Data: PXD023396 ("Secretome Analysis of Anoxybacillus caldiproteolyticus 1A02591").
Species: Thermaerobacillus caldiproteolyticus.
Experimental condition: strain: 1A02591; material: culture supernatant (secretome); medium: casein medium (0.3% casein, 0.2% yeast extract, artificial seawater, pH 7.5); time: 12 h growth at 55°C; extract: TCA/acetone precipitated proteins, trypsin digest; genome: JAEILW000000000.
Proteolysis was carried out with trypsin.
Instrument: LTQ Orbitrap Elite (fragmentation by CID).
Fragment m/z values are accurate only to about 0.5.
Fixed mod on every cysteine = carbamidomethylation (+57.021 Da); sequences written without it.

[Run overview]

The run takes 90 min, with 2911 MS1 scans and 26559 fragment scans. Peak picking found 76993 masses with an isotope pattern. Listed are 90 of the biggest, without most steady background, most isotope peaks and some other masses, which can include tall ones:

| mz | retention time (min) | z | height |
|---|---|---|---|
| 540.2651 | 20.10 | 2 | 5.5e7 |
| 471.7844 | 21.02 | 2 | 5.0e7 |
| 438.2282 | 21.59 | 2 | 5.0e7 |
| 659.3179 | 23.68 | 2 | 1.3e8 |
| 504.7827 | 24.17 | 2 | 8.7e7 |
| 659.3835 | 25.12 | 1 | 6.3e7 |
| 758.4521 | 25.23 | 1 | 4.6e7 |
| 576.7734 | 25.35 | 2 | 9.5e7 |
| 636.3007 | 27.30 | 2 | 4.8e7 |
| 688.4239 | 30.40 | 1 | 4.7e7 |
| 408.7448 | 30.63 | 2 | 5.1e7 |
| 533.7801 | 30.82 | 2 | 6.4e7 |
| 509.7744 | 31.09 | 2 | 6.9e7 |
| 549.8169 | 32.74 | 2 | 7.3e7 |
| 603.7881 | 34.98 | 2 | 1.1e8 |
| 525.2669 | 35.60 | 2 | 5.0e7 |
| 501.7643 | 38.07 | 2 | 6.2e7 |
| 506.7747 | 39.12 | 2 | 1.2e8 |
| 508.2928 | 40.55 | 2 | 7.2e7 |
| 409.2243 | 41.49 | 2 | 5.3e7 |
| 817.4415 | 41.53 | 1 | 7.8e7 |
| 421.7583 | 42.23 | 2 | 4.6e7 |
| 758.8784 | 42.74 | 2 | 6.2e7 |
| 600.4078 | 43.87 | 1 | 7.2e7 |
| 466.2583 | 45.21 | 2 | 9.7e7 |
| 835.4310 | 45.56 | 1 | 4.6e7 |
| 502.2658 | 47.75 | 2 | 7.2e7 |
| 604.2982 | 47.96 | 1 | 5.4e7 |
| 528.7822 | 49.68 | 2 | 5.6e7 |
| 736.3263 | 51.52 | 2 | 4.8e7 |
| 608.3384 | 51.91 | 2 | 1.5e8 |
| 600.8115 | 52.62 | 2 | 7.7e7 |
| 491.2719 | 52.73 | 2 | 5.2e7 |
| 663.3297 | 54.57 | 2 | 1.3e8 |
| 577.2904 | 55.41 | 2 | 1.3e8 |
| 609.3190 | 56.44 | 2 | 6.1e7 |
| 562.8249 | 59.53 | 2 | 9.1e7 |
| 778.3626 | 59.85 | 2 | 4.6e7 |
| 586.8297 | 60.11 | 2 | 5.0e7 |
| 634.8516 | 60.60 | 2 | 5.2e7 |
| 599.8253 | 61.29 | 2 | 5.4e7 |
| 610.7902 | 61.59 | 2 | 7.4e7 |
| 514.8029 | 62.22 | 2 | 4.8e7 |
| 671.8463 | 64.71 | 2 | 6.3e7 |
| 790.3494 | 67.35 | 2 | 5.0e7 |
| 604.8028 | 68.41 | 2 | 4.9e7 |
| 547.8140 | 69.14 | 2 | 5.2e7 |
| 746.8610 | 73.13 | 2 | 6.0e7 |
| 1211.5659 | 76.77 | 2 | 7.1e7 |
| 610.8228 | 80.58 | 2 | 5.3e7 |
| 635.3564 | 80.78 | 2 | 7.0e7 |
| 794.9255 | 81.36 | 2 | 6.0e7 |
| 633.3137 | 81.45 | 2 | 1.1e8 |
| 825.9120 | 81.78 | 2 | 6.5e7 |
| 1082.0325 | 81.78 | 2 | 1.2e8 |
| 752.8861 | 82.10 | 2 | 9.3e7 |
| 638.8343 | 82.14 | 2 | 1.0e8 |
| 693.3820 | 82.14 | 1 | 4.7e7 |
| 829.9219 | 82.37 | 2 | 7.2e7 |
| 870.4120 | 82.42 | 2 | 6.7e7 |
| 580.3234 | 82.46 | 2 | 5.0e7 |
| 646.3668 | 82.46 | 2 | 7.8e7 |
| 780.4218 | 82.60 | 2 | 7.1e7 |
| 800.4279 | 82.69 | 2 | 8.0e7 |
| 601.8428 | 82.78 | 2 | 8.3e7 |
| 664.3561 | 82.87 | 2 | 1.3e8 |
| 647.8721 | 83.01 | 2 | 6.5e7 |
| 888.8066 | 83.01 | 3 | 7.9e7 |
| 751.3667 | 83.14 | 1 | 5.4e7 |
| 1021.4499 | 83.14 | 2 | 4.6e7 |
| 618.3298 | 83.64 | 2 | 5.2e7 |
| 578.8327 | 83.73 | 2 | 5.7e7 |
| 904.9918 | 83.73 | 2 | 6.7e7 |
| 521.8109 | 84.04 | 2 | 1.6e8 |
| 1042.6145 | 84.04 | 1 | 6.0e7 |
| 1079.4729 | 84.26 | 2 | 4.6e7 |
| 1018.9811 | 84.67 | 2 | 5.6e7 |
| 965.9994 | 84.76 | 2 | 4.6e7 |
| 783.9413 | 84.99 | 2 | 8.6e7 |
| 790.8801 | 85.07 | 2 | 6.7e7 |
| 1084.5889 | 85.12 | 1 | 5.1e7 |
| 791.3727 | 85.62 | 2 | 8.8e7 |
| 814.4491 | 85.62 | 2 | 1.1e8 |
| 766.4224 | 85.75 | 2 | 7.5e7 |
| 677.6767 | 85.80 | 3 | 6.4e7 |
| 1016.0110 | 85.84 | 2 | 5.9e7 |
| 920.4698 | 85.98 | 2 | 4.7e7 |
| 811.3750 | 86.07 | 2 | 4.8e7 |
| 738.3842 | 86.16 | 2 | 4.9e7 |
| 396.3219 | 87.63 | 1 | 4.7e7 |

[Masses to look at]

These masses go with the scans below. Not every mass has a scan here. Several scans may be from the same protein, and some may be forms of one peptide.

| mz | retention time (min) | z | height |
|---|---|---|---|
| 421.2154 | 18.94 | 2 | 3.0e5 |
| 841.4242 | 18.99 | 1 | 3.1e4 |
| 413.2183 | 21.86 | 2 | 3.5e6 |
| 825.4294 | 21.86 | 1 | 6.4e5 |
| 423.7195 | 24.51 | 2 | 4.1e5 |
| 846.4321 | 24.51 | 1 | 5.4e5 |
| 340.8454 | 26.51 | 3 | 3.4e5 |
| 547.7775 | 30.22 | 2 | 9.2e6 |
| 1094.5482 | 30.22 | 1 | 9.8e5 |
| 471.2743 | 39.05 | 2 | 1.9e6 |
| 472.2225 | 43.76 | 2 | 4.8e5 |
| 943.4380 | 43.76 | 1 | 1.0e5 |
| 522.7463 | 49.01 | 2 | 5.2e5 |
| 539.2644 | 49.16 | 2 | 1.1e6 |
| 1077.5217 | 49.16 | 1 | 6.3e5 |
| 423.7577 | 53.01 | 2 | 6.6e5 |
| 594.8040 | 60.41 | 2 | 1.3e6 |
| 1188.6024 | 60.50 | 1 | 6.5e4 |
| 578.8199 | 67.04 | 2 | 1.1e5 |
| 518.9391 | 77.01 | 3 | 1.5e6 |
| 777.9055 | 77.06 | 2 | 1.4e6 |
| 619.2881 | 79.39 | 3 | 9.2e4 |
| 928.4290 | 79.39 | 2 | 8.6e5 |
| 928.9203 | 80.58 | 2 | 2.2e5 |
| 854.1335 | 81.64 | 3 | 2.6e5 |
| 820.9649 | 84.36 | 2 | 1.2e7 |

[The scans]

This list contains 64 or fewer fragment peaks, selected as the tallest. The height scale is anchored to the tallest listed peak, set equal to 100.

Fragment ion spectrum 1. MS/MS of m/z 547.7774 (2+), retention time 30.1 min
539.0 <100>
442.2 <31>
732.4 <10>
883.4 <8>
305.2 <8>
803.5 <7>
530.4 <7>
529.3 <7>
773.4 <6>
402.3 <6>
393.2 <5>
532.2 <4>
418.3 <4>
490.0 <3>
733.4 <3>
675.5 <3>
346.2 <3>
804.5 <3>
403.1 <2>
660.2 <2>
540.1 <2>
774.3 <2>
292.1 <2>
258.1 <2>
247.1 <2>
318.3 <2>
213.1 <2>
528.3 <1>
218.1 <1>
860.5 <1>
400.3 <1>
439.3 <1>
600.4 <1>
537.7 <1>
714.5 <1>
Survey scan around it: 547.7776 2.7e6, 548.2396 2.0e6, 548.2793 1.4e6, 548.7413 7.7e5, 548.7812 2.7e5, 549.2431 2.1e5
Annotation:
m/z 305.2: y3
m/z 418.3: y4
m/z 675.5: y6
m/z 732.4: y7
m/z 803.5: y8
m/z 529.3: y5-NH3
m/z 346.2: b3-NH3
m/z 532.2: b5-NH3
m/z 660.2: b6-NH3
m/z 773.4: b7-NH3
m/z 539.0: parent-H2O²⁺
m/z 733.4: y7+i
m/z 774.3: b7-NH3+i
m/z 804.5: y8+i
Best hit: QYAGEQLSAK
Posterior probability: 0.99

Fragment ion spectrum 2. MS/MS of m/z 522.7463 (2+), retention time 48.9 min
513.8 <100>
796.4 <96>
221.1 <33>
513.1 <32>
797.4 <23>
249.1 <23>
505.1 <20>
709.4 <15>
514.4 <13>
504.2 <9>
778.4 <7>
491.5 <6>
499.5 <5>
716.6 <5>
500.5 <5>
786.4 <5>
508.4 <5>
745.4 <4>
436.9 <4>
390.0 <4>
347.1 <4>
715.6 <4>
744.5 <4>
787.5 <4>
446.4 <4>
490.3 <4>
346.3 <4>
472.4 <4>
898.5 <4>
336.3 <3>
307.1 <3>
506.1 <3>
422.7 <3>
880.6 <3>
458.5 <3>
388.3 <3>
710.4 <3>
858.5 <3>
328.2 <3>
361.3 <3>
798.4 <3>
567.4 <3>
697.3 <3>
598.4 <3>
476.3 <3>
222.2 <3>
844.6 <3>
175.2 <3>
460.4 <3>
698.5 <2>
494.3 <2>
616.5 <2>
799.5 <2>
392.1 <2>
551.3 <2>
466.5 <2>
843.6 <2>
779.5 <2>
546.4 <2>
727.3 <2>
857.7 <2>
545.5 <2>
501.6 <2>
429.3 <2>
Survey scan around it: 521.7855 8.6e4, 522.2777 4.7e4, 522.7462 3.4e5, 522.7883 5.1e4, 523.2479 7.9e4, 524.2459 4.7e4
Annotation:
m/z 307.1: y2
m/z 551.3: y4
m/z 709.4: y6
m/z 796.4: y7
m/z 249.1: b2
m/z 494.3: b5
m/z 898.5: b8
m/z 778.4: y7-H2O
m/z 476.3: b5-H2O
m/z 221.1: a2
m/z 513.8: parent-H2O²⁺
m/z 779.5: y7-H2O+i
m/z 797.4: y7+i
Best hit: TFSGTMICK
Posterior probability: 0.80

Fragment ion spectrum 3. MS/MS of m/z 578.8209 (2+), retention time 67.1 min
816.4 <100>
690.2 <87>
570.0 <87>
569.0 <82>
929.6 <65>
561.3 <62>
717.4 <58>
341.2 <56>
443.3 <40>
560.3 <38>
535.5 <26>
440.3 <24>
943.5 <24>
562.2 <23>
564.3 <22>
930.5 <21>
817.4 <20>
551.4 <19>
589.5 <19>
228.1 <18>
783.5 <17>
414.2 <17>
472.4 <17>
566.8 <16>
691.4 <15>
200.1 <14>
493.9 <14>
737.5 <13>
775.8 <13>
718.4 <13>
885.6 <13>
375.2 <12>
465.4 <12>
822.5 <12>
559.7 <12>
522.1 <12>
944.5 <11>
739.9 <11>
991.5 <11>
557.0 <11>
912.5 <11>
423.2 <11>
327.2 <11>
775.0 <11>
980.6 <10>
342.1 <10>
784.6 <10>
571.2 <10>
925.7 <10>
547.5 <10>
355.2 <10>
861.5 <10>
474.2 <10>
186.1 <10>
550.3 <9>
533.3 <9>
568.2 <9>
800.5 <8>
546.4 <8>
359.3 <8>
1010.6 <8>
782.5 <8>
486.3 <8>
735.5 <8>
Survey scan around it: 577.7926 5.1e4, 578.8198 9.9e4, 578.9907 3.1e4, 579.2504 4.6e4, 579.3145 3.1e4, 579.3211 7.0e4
Annotation:
m/z 375.2: y3
m/z 474.2: y4
m/z 589.5: y5
m/z 717.4: y6
m/z 359.3: y6²⁺
m/z 816.4: y7
m/z 929.6: y8
m/z 465.4: y8²⁺
m/z 228.1: b2
m/z 341.2: b3
m/z 440.3: b4
m/z 782.5: b7
m/z 912.5: y8-NH3
m/z 423.2: b4-NH3
m/z 551.4: b5-NH3
m/z 570.0: parent-H2O²⁺
m/z 718.4: y6+i
m/z 817.4: y7+i
m/z 930.5: y8+i
Best hit: NLLVQDVAER
Posterior probability: 0.99

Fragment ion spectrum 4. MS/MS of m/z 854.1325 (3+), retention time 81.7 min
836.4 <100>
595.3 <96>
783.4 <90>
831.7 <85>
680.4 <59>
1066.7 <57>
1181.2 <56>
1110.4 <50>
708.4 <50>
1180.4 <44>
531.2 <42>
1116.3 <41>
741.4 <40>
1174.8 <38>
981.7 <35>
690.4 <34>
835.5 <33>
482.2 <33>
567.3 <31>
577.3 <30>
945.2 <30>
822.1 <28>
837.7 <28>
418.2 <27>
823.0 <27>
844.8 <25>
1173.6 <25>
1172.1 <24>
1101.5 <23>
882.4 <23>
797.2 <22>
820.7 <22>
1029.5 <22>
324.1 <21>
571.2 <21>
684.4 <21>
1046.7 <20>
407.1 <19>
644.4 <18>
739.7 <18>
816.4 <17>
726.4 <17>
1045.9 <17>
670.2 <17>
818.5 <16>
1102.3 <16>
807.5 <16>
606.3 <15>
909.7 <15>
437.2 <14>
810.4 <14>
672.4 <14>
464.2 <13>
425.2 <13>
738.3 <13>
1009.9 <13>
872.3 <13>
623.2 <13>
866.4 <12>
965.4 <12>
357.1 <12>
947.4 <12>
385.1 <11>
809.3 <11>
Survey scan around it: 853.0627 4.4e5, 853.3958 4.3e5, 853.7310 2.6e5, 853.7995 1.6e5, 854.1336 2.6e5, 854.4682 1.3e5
Annotation:
m/z 571.2: y5
m/z 684.4: y6
m/z 1173.6: y10
m/z 807.5: y14²⁺
m/z 872.3: y15²⁺
m/z 1046.7: y18²⁺
m/z 1110.4: y19²⁺
m/z 1174.8: y20²⁺
m/z 818.5: b7
m/z 947.4: b8
m/z 831.7: b14²⁺
m/z 882.4: b15²⁺
m/z 482.2: y4-H2O
m/z 324.1: b3-NH3
Best hit: LVKQEGYELVN[Deamidated]IDCTIIAQKPK
Posterior probability: 0.75
Alternative assignments: LVKQEGYELVNIDCTIIAQKPK with an M+1 precursor, 0.15
Either deamidation, or the instrument picked a heavier isotope.

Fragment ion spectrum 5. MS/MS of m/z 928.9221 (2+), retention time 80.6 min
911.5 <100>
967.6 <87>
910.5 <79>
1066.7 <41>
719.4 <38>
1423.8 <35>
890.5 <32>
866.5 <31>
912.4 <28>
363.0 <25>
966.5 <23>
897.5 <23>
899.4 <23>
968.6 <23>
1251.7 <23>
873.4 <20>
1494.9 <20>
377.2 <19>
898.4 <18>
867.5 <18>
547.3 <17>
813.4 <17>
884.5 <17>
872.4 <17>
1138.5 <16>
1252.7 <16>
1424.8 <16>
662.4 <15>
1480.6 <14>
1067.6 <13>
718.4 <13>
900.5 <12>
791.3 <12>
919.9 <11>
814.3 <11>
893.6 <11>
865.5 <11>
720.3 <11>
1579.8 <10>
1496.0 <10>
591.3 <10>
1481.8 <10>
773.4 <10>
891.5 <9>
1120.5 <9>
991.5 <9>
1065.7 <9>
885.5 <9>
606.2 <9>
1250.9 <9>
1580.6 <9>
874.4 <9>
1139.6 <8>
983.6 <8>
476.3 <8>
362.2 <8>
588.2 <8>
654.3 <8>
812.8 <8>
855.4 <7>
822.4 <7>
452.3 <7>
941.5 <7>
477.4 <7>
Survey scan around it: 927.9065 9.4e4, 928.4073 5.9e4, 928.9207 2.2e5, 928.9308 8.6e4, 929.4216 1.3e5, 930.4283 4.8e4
Annotation:
m/z 377.2: y3
m/z 476.3: y4
m/z 547.3: y5
m/z 662.4: y6
m/z 719.4: y7
m/z 866.5: y8
m/z 967.6: y9
m/z 1066.7: y10
m/z 1251.7: y12
m/z 1423.8: y14
m/z 1494.9: y15
m/z 813.4: y16²⁺
m/z 606.2: b6
m/z 791.3: b8
m/z 890.5: b9
m/z 991.5: b10
m/z 1138.5: b11
m/z 1480.6: b15
m/z 1579.8: b16
m/z 588.2: b6-H2O
m/z 773.4: b8-H2O
m/z 872.4: b9-H2O
m/z 873.4: b9-NH3
m/z 1120.5: b11-H2O
m/z 919.9: parent-H2O²⁺
m/z 720.3: y7+i
m/z 867.5: y8+i
m/z 874.4: b9-NH3+i
m/z 891.5: b9+i
m/z 968.6: y9+i
m/z 1067.6: y10+i
m/z 1139.6: b11+i
m/z 1252.7: y12+i
m/z 1424.8: y14+i
m/z 1481.8: b15+i
m/z 1496.0: y15+i
m/z 1580.6: b16+i
Best hit: CAMAGDGQVTFGN[Deamidated]AVVMK
Posterior probability: 0.98

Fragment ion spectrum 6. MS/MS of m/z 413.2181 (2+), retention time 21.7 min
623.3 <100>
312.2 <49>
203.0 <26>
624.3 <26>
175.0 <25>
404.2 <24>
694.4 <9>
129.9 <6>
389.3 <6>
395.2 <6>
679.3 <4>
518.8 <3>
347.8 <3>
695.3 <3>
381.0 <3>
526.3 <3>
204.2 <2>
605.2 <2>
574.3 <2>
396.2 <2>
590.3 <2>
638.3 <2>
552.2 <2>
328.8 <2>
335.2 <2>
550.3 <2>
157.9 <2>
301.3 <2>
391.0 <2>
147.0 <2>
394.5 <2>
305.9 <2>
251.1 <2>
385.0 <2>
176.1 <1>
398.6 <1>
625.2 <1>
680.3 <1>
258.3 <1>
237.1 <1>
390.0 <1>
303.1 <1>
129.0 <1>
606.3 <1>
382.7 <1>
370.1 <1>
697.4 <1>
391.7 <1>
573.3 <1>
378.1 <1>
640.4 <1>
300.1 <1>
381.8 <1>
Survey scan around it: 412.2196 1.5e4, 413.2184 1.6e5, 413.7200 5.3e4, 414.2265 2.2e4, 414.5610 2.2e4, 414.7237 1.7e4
Annotation:
m/z 389.3: y3
m/z 526.3: y4
m/z 623.3: y5
m/z 312.2: y5²⁺
m/z 694.4: y6
m/z 347.8: y6²⁺
m/z 203.0: b2
m/z 679.3: b6
m/z 605.2: y5-H2O
m/z 175.0: a2
m/z 404.2: parent-H2O²⁺
m/z 624.3: y5+i
m/z 680.3: b6+i
m/z 695.3: y6+i
Best hit: MAPHIEK
Posterior probability: 0.99

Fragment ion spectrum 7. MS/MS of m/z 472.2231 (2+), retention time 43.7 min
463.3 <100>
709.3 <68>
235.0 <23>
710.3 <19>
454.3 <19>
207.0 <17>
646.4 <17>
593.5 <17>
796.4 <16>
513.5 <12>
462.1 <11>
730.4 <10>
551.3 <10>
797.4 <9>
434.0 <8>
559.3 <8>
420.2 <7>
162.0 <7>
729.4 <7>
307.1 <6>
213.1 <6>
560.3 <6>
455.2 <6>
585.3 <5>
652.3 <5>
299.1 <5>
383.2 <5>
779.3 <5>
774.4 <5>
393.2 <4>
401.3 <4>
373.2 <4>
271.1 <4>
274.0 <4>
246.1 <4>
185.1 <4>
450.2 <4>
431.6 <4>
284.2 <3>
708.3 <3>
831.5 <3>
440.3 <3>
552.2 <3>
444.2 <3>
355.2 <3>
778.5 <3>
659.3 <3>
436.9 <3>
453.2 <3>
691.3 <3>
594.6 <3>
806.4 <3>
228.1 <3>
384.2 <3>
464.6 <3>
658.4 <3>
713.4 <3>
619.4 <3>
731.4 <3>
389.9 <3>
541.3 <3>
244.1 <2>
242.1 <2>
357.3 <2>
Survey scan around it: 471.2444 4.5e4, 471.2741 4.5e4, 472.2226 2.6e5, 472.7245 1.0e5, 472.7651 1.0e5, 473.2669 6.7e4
Annotation:
m/z 307.1: y2
m/z 420.2: y3
m/z 551.3: y4
m/z 652.3: y5
m/z 709.3: y6
m/z 796.4: y7
m/z 235.0: b2
m/z 393.2: b4
m/z 274.0: b3-H2O
m/z 619.4: b6-H2O
m/z 207.0: a2
m/z 463.3: parent-H2O²⁺
m/z 552.2: y4+i
m/z 710.3: y6+i
Best hit: FSGTMICK
Posterior probability: 0.99

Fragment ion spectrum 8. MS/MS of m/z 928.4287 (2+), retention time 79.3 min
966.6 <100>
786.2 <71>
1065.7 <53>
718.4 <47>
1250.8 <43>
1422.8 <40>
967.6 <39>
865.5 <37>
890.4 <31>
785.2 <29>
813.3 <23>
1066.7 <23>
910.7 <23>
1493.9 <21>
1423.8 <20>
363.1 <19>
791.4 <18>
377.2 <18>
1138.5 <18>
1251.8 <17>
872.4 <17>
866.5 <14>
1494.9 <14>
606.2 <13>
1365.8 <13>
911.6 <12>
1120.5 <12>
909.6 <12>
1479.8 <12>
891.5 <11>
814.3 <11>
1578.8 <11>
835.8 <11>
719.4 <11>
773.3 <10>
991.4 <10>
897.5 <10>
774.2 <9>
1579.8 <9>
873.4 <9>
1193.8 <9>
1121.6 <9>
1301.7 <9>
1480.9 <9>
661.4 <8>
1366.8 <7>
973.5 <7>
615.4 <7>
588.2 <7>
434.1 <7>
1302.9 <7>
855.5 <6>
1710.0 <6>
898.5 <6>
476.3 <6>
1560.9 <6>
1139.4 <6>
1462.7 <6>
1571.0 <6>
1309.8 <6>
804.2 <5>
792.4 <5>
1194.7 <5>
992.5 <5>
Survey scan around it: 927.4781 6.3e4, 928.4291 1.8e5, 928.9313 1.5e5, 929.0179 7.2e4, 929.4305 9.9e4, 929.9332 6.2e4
Compared with scan 5, this peptide measures about 0.99 Da lighter. Recurring here: that scan's b6, b8, b9, b10, b11, y3, y4 and y16²⁺.
Annotation:
m/z 377.2: y3
m/z 476.3: y4
m/z 661.4: y6
m/z 718.4: y7
m/z 865.5: y8
m/z 966.6: y9
m/z 1065.7: y10
m/z 1193.8: y11
m/z 1250.8: y12
m/z 1365.8: y13
m/z 1422.8: y14
m/z 1493.9: y15
m/z 813.3: y16²⁺
m/z 363.1: b3
m/z 434.1: b4
m/z 606.2: b6
m/z 791.4: b8
m/z 890.4: b9
m/z 991.4: b10
m/z 1138.5: b11
m/z 1309.8: b13
m/z 1479.8: b15
m/z 1578.8: b16
m/z 1710.0: b17
m/z 804.2: y16-H2O²⁺
m/z 588.2: b6-H2O
m/z 773.3: b8-H2O
m/z 872.4: b9-H2O
m/z 973.5: b10-H2O
m/z 1120.5: b11-H2O
m/z 1462.7: b15-NH3
m/z 1560.9: b16-H2O
m/z 719.4: y7+i
m/z 792.4: b8+i
m/z 866.5: y8+i
m/z 891.5: b9+i
m/z 967.6: y9+i
m/z 992.5: b10+i
m/z 1066.7: y10+i
m/z 1121.6: b11-H2O+i
m/z 1139.4: b11+i
m/z 1194.7: y11+i
m/z 1251.8: y12+i
m/z 1366.8: y13+i
m/z 1423.8: y14+i
m/z 1480.9: b15+i
m/z 1494.9: y15+i
m/z 1579.8: b16+i
Best hit: CAMAGDGQVTFGNAVVMK
Posterior probability: 0.99

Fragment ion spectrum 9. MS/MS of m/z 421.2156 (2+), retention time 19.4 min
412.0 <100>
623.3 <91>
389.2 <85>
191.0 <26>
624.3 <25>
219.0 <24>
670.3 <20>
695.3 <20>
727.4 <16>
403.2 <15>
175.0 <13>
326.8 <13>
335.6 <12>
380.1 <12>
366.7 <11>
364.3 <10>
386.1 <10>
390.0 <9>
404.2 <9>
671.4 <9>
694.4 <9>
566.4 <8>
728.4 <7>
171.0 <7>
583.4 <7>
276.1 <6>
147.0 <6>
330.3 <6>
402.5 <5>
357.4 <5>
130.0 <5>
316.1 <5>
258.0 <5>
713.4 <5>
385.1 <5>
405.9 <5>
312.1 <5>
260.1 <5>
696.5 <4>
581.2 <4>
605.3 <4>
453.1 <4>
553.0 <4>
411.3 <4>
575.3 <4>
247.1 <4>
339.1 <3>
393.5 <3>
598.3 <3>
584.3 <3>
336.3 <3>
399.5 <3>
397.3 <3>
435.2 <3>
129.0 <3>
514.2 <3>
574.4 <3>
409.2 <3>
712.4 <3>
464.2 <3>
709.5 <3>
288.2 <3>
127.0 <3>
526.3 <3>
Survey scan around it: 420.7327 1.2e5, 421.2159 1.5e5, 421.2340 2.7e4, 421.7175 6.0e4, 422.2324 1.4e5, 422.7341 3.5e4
Relative to scan 6, the neutral mass is about 16.00 Da heavier. Recurring here: scan 6's y3, y4, y5 and y6. Shifted by that mass: scan 6's b2 to 219.0, b6 to 695.3.
Annotation:
m/z 276.1: y2
m/z 389.2: y3
m/z 526.3: y4
m/z 623.3: y5
m/z 694.4: y6
m/z 219.0: b2
m/z 316.1: b3
m/z 453.1: b4
m/z 566.4: b5
m/z 695.3: b6
m/z 435.2: b4-H2O
m/z 191.0: a2
m/z 288.2: a3
m/z 412.0: parent-H2O²⁺
m/z 624.3: y5+i
m/z 696.5: b6+i
Best hit: M[Oxidation]APHIEK
Posterior probability: 0.99

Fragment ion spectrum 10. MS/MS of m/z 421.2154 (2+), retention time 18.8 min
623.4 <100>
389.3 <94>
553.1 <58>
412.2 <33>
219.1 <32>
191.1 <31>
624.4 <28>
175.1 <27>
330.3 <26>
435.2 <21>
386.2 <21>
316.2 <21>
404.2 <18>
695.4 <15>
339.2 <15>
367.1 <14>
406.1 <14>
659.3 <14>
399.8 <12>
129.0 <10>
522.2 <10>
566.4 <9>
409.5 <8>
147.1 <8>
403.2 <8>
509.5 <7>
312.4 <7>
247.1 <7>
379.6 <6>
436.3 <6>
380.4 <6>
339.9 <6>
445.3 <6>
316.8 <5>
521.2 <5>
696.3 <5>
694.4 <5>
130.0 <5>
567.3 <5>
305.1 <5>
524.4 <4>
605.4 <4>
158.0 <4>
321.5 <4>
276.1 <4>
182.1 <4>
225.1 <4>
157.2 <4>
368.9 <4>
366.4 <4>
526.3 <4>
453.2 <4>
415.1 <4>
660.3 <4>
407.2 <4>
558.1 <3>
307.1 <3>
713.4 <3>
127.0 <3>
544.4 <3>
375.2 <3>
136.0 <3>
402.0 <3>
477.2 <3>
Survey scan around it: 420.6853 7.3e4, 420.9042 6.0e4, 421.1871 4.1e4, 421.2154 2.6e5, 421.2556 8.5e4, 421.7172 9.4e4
Same precursor as scan 9. Recurring here: scan 9's b4, b5, b6, y2, y3, y4, y5 and y6.
Annotation:
m/z 147.1: y1
m/z 276.1: y2
m/z 389.3: y3
m/z 526.3: y4
m/z 623.4: y5
m/z 694.4: y6
m/z 219.1: b2
m/z 316.2: b3
m/z 453.2: b4
m/z 566.4: b5
m/z 695.4: b6
m/z 129.0: y1-H2O
m/z 605.4: y5-H2O
m/z 435.2: b4-H2O
m/z 191.1: a2
m/z 412.2: parent-H2O²⁺
m/z 436.3: b4-H2O+i
m/z 624.4: y5+i
m/z 696.3: b6+i
Best hit: M[Oxidation]APHIEK
Posterior probability: 0.99

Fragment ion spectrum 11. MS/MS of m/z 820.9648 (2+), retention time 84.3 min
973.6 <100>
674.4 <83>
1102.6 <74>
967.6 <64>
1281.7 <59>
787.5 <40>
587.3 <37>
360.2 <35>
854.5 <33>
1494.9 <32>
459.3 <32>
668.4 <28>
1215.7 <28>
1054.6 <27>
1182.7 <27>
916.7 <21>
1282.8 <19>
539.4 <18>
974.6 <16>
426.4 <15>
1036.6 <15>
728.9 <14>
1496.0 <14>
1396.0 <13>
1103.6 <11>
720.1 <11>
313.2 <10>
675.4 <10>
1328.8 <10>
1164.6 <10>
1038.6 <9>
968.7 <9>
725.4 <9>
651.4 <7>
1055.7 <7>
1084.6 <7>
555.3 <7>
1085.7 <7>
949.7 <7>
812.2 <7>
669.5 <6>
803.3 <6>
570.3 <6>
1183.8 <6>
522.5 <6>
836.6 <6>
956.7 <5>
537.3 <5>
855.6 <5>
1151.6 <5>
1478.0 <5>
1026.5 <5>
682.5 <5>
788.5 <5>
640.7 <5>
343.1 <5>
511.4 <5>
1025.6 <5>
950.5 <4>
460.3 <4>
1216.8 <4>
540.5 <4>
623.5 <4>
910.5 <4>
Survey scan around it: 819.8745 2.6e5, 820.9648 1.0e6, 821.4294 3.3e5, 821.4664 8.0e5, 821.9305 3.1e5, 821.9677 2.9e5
Annotation:
m/z 360.2: y3
m/z 459.3: y4
m/z 587.3: y5
m/z 674.4: y6
m/z 787.5: y7
m/z 916.7: y8
m/z 973.6: y9
m/z 1102.6: y10
m/z 1215.7: y11
m/z 1328.8: y12
m/z 728.9: y13²⁺
m/z 313.2: b3
m/z 426.4: b4
m/z 539.4: b5
m/z 668.4: b6
m/z 725.4: b7
m/z 854.5: b8
m/z 967.6: b9
m/z 1054.6: b10
m/z 1182.7: b11
m/z 1281.7: b12
m/z 1494.9: b14
m/z 343.1: y3-NH3
m/z 570.3: y5-NH3
m/z 1084.6: y10-H2O
m/z 720.1: y13-H2O²⁺
m/z 522.5: b5-NH3
m/z 651.4: b6-NH3
m/z 836.6: b8-H2O
m/z 949.7: b9-H2O
m/z 1036.6: b10-H2O
m/z 1164.6: b11-H2O
m/z 511.4: a5
m/z 1026.5: a10
m/z 460.3: y4+i
m/z 540.5: b5+i
m/z 669.5: b6+i
m/z 675.4: y6+i
m/z 788.5: y7+i
m/z 855.6: b8+i
m/z 968.7: b9+i
m/z 974.6: y9+i
m/z 1055.7: b10+i
m/z 1103.6: y10+i
m/z 1183.8: b11+i
m/z 1216.8: y11+i
m/z 1282.8: b12+i
m/z 1496.0: b14+i
Best hit: IAQLLEGELSQVNVK
Posterior probability: 0.99

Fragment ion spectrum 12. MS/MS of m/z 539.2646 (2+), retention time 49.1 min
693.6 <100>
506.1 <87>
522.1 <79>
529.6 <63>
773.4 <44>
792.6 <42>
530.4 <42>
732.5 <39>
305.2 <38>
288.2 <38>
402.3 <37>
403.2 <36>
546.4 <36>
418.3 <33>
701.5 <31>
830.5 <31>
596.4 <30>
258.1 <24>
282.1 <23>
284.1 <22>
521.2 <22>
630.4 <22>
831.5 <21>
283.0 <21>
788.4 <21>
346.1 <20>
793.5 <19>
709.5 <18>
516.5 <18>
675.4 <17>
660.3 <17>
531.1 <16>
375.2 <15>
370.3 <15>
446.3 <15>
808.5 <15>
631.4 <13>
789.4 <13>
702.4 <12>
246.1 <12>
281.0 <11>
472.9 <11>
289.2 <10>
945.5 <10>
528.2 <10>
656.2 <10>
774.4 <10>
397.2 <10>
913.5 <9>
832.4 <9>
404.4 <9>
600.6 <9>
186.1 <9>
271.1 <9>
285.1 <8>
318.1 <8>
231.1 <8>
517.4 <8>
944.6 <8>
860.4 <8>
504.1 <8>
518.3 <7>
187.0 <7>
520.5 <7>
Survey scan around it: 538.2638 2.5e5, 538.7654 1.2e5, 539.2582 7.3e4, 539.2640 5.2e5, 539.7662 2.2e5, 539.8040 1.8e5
Relative to scan 1, this peptide measures about 17.03 Da lighter. Recurring here: that scan's y3, y4, y6 and y7.
Annotation:
m/z 305.2: y3
m/z 418.3: y4
m/z 546.4: y5
m/z 675.4: y6
m/z 732.5: y7
m/z 402.3: y8²⁺
m/z 346.1: b3
m/z 660.3: b6
m/z 773.4: b7
m/z 860.4: b8
m/z 258.1: b2-NH3
m/z 913.5: b9-H2O
m/z 318.1: a3
m/z 375.2: a4
m/z 504.1: a5
m/z 774.4: b7+i
Best hit: [Gln->pyro-Glu]-QYAGEQLSAK
Posterior probability: 0.99

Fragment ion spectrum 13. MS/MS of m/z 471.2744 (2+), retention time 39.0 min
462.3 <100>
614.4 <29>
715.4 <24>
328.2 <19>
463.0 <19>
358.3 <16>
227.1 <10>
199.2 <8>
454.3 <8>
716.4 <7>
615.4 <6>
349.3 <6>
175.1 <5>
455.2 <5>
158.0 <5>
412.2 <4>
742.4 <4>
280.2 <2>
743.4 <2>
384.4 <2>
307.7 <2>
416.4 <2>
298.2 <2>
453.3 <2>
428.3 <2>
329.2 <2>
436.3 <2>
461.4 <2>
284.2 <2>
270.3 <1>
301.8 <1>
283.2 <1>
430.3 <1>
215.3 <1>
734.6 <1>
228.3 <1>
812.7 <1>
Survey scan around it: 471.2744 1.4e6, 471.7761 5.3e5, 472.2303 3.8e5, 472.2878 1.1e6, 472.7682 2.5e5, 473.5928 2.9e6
Annotation:
m/z 175.1: y1
m/z 614.4: y6
m/z 307.7: y6²⁺
m/z 715.4: y7
m/z 358.3: y7²⁺
m/z 227.1: b2
m/z 328.2: b3
m/z 158.0: y1-NH3
m/z 349.3: y7-H2O²⁺
m/z 199.2: a2
m/z 462.3: parent-H2O²⁺
m/z 615.4: y6+i
m/z 716.4: y7+i
Best hit: ILTPTPSGR
Posterior probability: 0.60

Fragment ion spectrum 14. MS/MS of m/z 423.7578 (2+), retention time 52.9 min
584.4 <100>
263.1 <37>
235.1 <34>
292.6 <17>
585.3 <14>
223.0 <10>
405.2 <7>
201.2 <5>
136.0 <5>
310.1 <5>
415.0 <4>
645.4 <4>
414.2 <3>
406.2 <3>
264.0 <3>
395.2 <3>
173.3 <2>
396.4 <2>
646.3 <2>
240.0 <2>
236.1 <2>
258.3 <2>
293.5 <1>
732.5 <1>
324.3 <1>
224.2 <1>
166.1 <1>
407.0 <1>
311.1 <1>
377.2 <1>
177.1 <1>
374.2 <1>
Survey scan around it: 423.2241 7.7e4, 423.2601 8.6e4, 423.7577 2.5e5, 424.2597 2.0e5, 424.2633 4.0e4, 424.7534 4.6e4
Annotation:
m/z 584.4: y6
m/z 292.6: y6²⁺
m/z 263.1: b2
m/z 235.1: a2
m/z 415.0: parent-H2O²⁺
m/z 136.0: imm Y
m/z 585.3: y6+i
Best hit: VYPIAVGK
Posterior probability: 0.70

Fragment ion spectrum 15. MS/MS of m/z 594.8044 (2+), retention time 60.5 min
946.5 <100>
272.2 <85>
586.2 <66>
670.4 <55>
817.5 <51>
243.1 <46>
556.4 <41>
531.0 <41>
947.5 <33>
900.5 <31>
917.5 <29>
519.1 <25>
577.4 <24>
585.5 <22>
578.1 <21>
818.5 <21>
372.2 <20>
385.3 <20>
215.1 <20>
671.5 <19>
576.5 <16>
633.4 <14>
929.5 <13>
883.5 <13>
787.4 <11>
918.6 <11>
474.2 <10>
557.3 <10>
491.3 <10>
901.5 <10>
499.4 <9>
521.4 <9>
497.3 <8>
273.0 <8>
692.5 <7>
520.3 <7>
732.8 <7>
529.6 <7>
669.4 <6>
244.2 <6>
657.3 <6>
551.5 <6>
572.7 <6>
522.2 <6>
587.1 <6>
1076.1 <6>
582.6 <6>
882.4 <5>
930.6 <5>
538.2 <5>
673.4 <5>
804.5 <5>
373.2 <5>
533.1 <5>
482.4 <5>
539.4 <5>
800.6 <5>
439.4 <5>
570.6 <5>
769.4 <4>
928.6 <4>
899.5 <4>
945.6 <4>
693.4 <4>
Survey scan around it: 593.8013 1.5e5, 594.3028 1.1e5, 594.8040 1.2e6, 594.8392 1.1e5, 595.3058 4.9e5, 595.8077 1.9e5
Annotation:
m/z 272.2: y2
m/z 385.3: y3
m/z 499.4: y4
m/z 556.4: y5
m/z 670.4: y6
m/z 817.5: y7
m/z 946.5: y8
m/z 243.1: b2
m/z 372.2: b3
m/z 519.1: b4
m/z 633.4: b5
m/z 804.5: b7
m/z 917.5: b8
m/z 482.4: y4-NH3
m/z 928.6: y8-H2O
m/z 929.5: y8-NH3
m/z 673.4: b6-NH3
m/z 787.4: b7-NH3
m/z 899.5: b8-H2O
m/z 215.1: a2
m/z 491.3: a4
m/z 586.2: parent-H2O²⁺
m/z 373.2: b3+i
m/z 520.3: b4+i
m/z 557.3: y5+i
m/z 671.5: y6+i
m/z 818.5: y7+i
m/z 918.6: b8+i
m/z 930.6: y8-NH3+i
m/z 947.5: y8+i
Best hit: LEEFNGNLPR
Posterior probability: 0.99

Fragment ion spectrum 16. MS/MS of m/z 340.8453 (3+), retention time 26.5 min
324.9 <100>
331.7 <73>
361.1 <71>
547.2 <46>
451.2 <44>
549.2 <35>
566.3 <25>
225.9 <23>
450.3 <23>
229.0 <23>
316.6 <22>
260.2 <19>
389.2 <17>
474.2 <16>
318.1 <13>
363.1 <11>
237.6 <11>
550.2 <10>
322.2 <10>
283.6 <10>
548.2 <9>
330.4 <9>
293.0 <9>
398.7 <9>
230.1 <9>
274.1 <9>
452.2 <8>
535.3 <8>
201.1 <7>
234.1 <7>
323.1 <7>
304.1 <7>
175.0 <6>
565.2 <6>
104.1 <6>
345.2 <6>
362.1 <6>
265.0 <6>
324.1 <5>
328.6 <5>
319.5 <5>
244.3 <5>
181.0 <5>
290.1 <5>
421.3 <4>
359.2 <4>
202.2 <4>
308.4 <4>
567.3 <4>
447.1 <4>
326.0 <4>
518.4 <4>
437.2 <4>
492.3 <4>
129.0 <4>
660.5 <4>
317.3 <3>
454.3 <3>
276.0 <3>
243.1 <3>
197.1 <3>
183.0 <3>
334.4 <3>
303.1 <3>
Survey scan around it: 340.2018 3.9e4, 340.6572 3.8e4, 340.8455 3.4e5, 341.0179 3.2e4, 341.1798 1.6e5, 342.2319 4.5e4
Annotation:
m/z 175.0: y1
m/z 547.2: y5
m/z 274.1: y5²⁺
m/z 474.2: b4
m/z 237.6: b4²⁺
m/z 330.4: y6²⁺ or b6²⁺
m/z 361.1: y3 or b3
m/z 548.2: y5+i
Best hit: GFRLGEDAR
Posterior probability: 0.75

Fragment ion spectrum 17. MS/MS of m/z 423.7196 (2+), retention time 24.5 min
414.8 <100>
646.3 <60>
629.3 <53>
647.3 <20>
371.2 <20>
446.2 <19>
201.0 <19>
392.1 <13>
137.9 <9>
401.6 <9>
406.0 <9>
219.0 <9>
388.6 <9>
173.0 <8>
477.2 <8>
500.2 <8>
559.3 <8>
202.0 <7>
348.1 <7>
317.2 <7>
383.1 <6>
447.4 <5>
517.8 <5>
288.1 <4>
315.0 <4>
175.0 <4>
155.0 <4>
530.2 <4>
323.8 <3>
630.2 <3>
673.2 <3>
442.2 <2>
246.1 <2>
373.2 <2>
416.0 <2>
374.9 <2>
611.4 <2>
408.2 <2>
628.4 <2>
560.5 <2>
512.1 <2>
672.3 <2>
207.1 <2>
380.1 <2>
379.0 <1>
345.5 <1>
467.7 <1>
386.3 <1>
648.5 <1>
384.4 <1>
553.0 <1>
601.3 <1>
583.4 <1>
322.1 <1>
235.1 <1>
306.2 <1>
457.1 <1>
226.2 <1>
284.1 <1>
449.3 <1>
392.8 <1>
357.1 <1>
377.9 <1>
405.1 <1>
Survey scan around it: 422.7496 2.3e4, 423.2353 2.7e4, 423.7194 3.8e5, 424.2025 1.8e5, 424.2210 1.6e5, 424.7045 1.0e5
Annotation:
m/z 175.0: y1
m/z 246.1: y2
m/z 317.2: y3
m/z 446.2: y4
m/z 559.3: y5
m/z 646.3: y6
m/z 323.8: y6²⁺
m/z 201.0: b2
m/z 288.1: b3
m/z 530.2: b5
m/z 629.3: y6-NH3
m/z 383.1: b4-H2O
m/z 173.0: a2
m/z 414.8: parent-H2O²⁺
m/z 447.4: y4+i
m/z 560.5: y5+i
m/z 630.2: y6-NH3+i
m/z 647.3: y6+i
Best hit: AESLEAAR
Posterior probability: 0.99

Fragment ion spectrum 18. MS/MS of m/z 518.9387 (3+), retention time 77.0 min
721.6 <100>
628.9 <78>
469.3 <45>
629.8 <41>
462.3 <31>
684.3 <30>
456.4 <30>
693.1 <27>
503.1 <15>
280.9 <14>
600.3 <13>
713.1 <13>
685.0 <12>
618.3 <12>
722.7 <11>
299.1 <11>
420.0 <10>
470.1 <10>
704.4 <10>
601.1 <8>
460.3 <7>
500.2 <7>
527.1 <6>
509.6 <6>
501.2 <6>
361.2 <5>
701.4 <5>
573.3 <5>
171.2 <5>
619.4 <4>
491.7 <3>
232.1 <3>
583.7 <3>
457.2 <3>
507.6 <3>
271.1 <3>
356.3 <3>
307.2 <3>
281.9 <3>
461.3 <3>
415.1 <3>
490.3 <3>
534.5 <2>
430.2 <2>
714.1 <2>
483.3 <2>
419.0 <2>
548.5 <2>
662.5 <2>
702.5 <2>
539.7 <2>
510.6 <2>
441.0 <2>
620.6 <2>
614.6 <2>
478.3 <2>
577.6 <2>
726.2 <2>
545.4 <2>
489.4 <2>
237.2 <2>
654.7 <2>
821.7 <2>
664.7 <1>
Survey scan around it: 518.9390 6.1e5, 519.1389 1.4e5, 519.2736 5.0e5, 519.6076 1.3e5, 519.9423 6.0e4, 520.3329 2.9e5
Annotation:
m/z 232.1: y2
m/z 361.2: y3
m/z 573.3: y5
m/z 701.4: y6
m/z 420.0: y7²⁺
m/z 469.3: y8²⁺
m/z 628.9: y11²⁺
m/z 693.1: y12²⁺
m/z 462.3: y12³⁺
m/z 721.6: y13²⁺
m/z 171.2: b2
m/z 299.1: b3
m/z 356.3: b4
m/z 503.1: b5
m/z 618.3: b6
m/z 491.7: b9²⁺
m/z 662.5: b12²⁺
m/z 271.1: a3
m/z 600.3: y10²⁺ or b6-H2O
m/z 619.4: b6+i
m/z 702.5: y6+i
Best hit: IGQGFDVHQLVEGR
Posterior probability: 0.99

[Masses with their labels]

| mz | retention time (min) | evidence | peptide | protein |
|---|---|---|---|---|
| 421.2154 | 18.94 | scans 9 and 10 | M[Oxidation]APHIEK | ispF |
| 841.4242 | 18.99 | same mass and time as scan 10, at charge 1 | M[Oxidation]APHIEK | ispF |
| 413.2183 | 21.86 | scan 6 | MAPHIEK | ispF |
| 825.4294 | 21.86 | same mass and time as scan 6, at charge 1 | MAPHIEK | ispF |
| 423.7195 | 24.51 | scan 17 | AESLEAAR | DUF4097 and DUF4098 domain-containing protein YvlB (A0A7W0C0K5) |
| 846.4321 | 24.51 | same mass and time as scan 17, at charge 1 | AESLEAAR | DUF4097 and DUF4098 domain-containing protein YvlB (A0A7W0C0K5) |
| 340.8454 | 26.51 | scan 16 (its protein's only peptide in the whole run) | GFRLGEDAR (uncertain) | Uncharacterized protein (A0A7W0C071), if the peptide is right (rests on one peptide) |
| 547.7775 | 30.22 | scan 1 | QYAGEQLSAK | hslV |
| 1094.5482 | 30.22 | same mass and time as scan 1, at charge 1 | QYAGEQLSAK | hslV |
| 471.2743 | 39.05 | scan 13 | ILTPTPSGR (uncertain) | Lipoprotein-anchoring transpeptidase ErfK/SrfK (A0A7V9Z8J3), if the peptide is right |
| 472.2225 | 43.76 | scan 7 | FSGTMICK | DUF4097 and DUF4098 domain-containing protein YvlB (A0A7W0C0K5) |
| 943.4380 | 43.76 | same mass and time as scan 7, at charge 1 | FSGTMICK | DUF4097 and DUF4098 domain-containing protein YvlB (A0A7W0C0K5) |
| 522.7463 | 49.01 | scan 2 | TFSGTMICK (uncertain) | DUF4097 and DUF4098 domain-containing protein YvlB (A0A7W0C0K5), if the peptide is right |
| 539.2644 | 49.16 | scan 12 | [Gln->pyro-Glu]-QYAGEQLSAK | hslV |
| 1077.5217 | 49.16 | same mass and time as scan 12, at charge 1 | [Gln->pyro-Glu]-QYAGEQLSAK | hslV |
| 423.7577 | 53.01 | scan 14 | VYPIAVGK (uncertain) | Lipoprotein-anchoring transpeptidase ErfK/SrfK (A0A7V9Z8J3), if the peptide is right |
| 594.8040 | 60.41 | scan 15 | LEEFNGNLPR | hslV |
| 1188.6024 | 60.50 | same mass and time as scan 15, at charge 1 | LEEFNGNLPR | hslV |
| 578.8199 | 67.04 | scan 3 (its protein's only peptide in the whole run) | NLLVQDVAER | ABC-2 type transport system ATP-binding protein (A0A7V9Z776) (rests on one peptide) |
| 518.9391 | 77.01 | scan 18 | IGQGFDVHQLVEGR | ispF |
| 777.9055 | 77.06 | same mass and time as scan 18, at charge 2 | IGQGFDVHQLVEGR | ispF |
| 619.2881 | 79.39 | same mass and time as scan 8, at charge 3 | CAMAGDGQVTFGNAVVMK | hslV |
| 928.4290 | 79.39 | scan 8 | CAMAGDGQVTFGNAVVMK | hslV |
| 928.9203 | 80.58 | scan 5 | CAMAGDGQVTFGN[Deamidated]AVVMK | hslV |
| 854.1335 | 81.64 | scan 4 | LVKQEGYELVN[Deamidated]IDCTIIAQKPK (uncertain) | ispF |
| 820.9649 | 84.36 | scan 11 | IAQLLEGELSQVNVK | ispF |

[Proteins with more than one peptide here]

- Scans 1, 5, 8, 12 and 15: 3 peptides of ATP-dependent protease subunit HslV (hslV, A0A7W0BZ05, Thermaerobacillus caldiproteolyticus). These scans cover residues 18-35, 71-80 and 145-154 of its 180 residues.
- Scans 4, 6, 9, 10, 11 and 18: 4 peptides of 2-C-methyl-D-erythritol 2,4-cyclodiphosphate synthase (ispF, A0A7W0BZH1, Thermaerobacillus caldiproteolyticus). These scans cover residues 4-17, 84-112 and 117-131 of its 158 residues.
- Scans 7 and 17: 2 peptides of DUF4097 and DUF4098 domain-containing protein YvlB (HNR31_002546, A0A7W0C0K5, Thermaerobacillus caldiproteolyticus). These scans cover residues 131-138 and 259-266 of its 358 residues. Scan 2 may belong here too.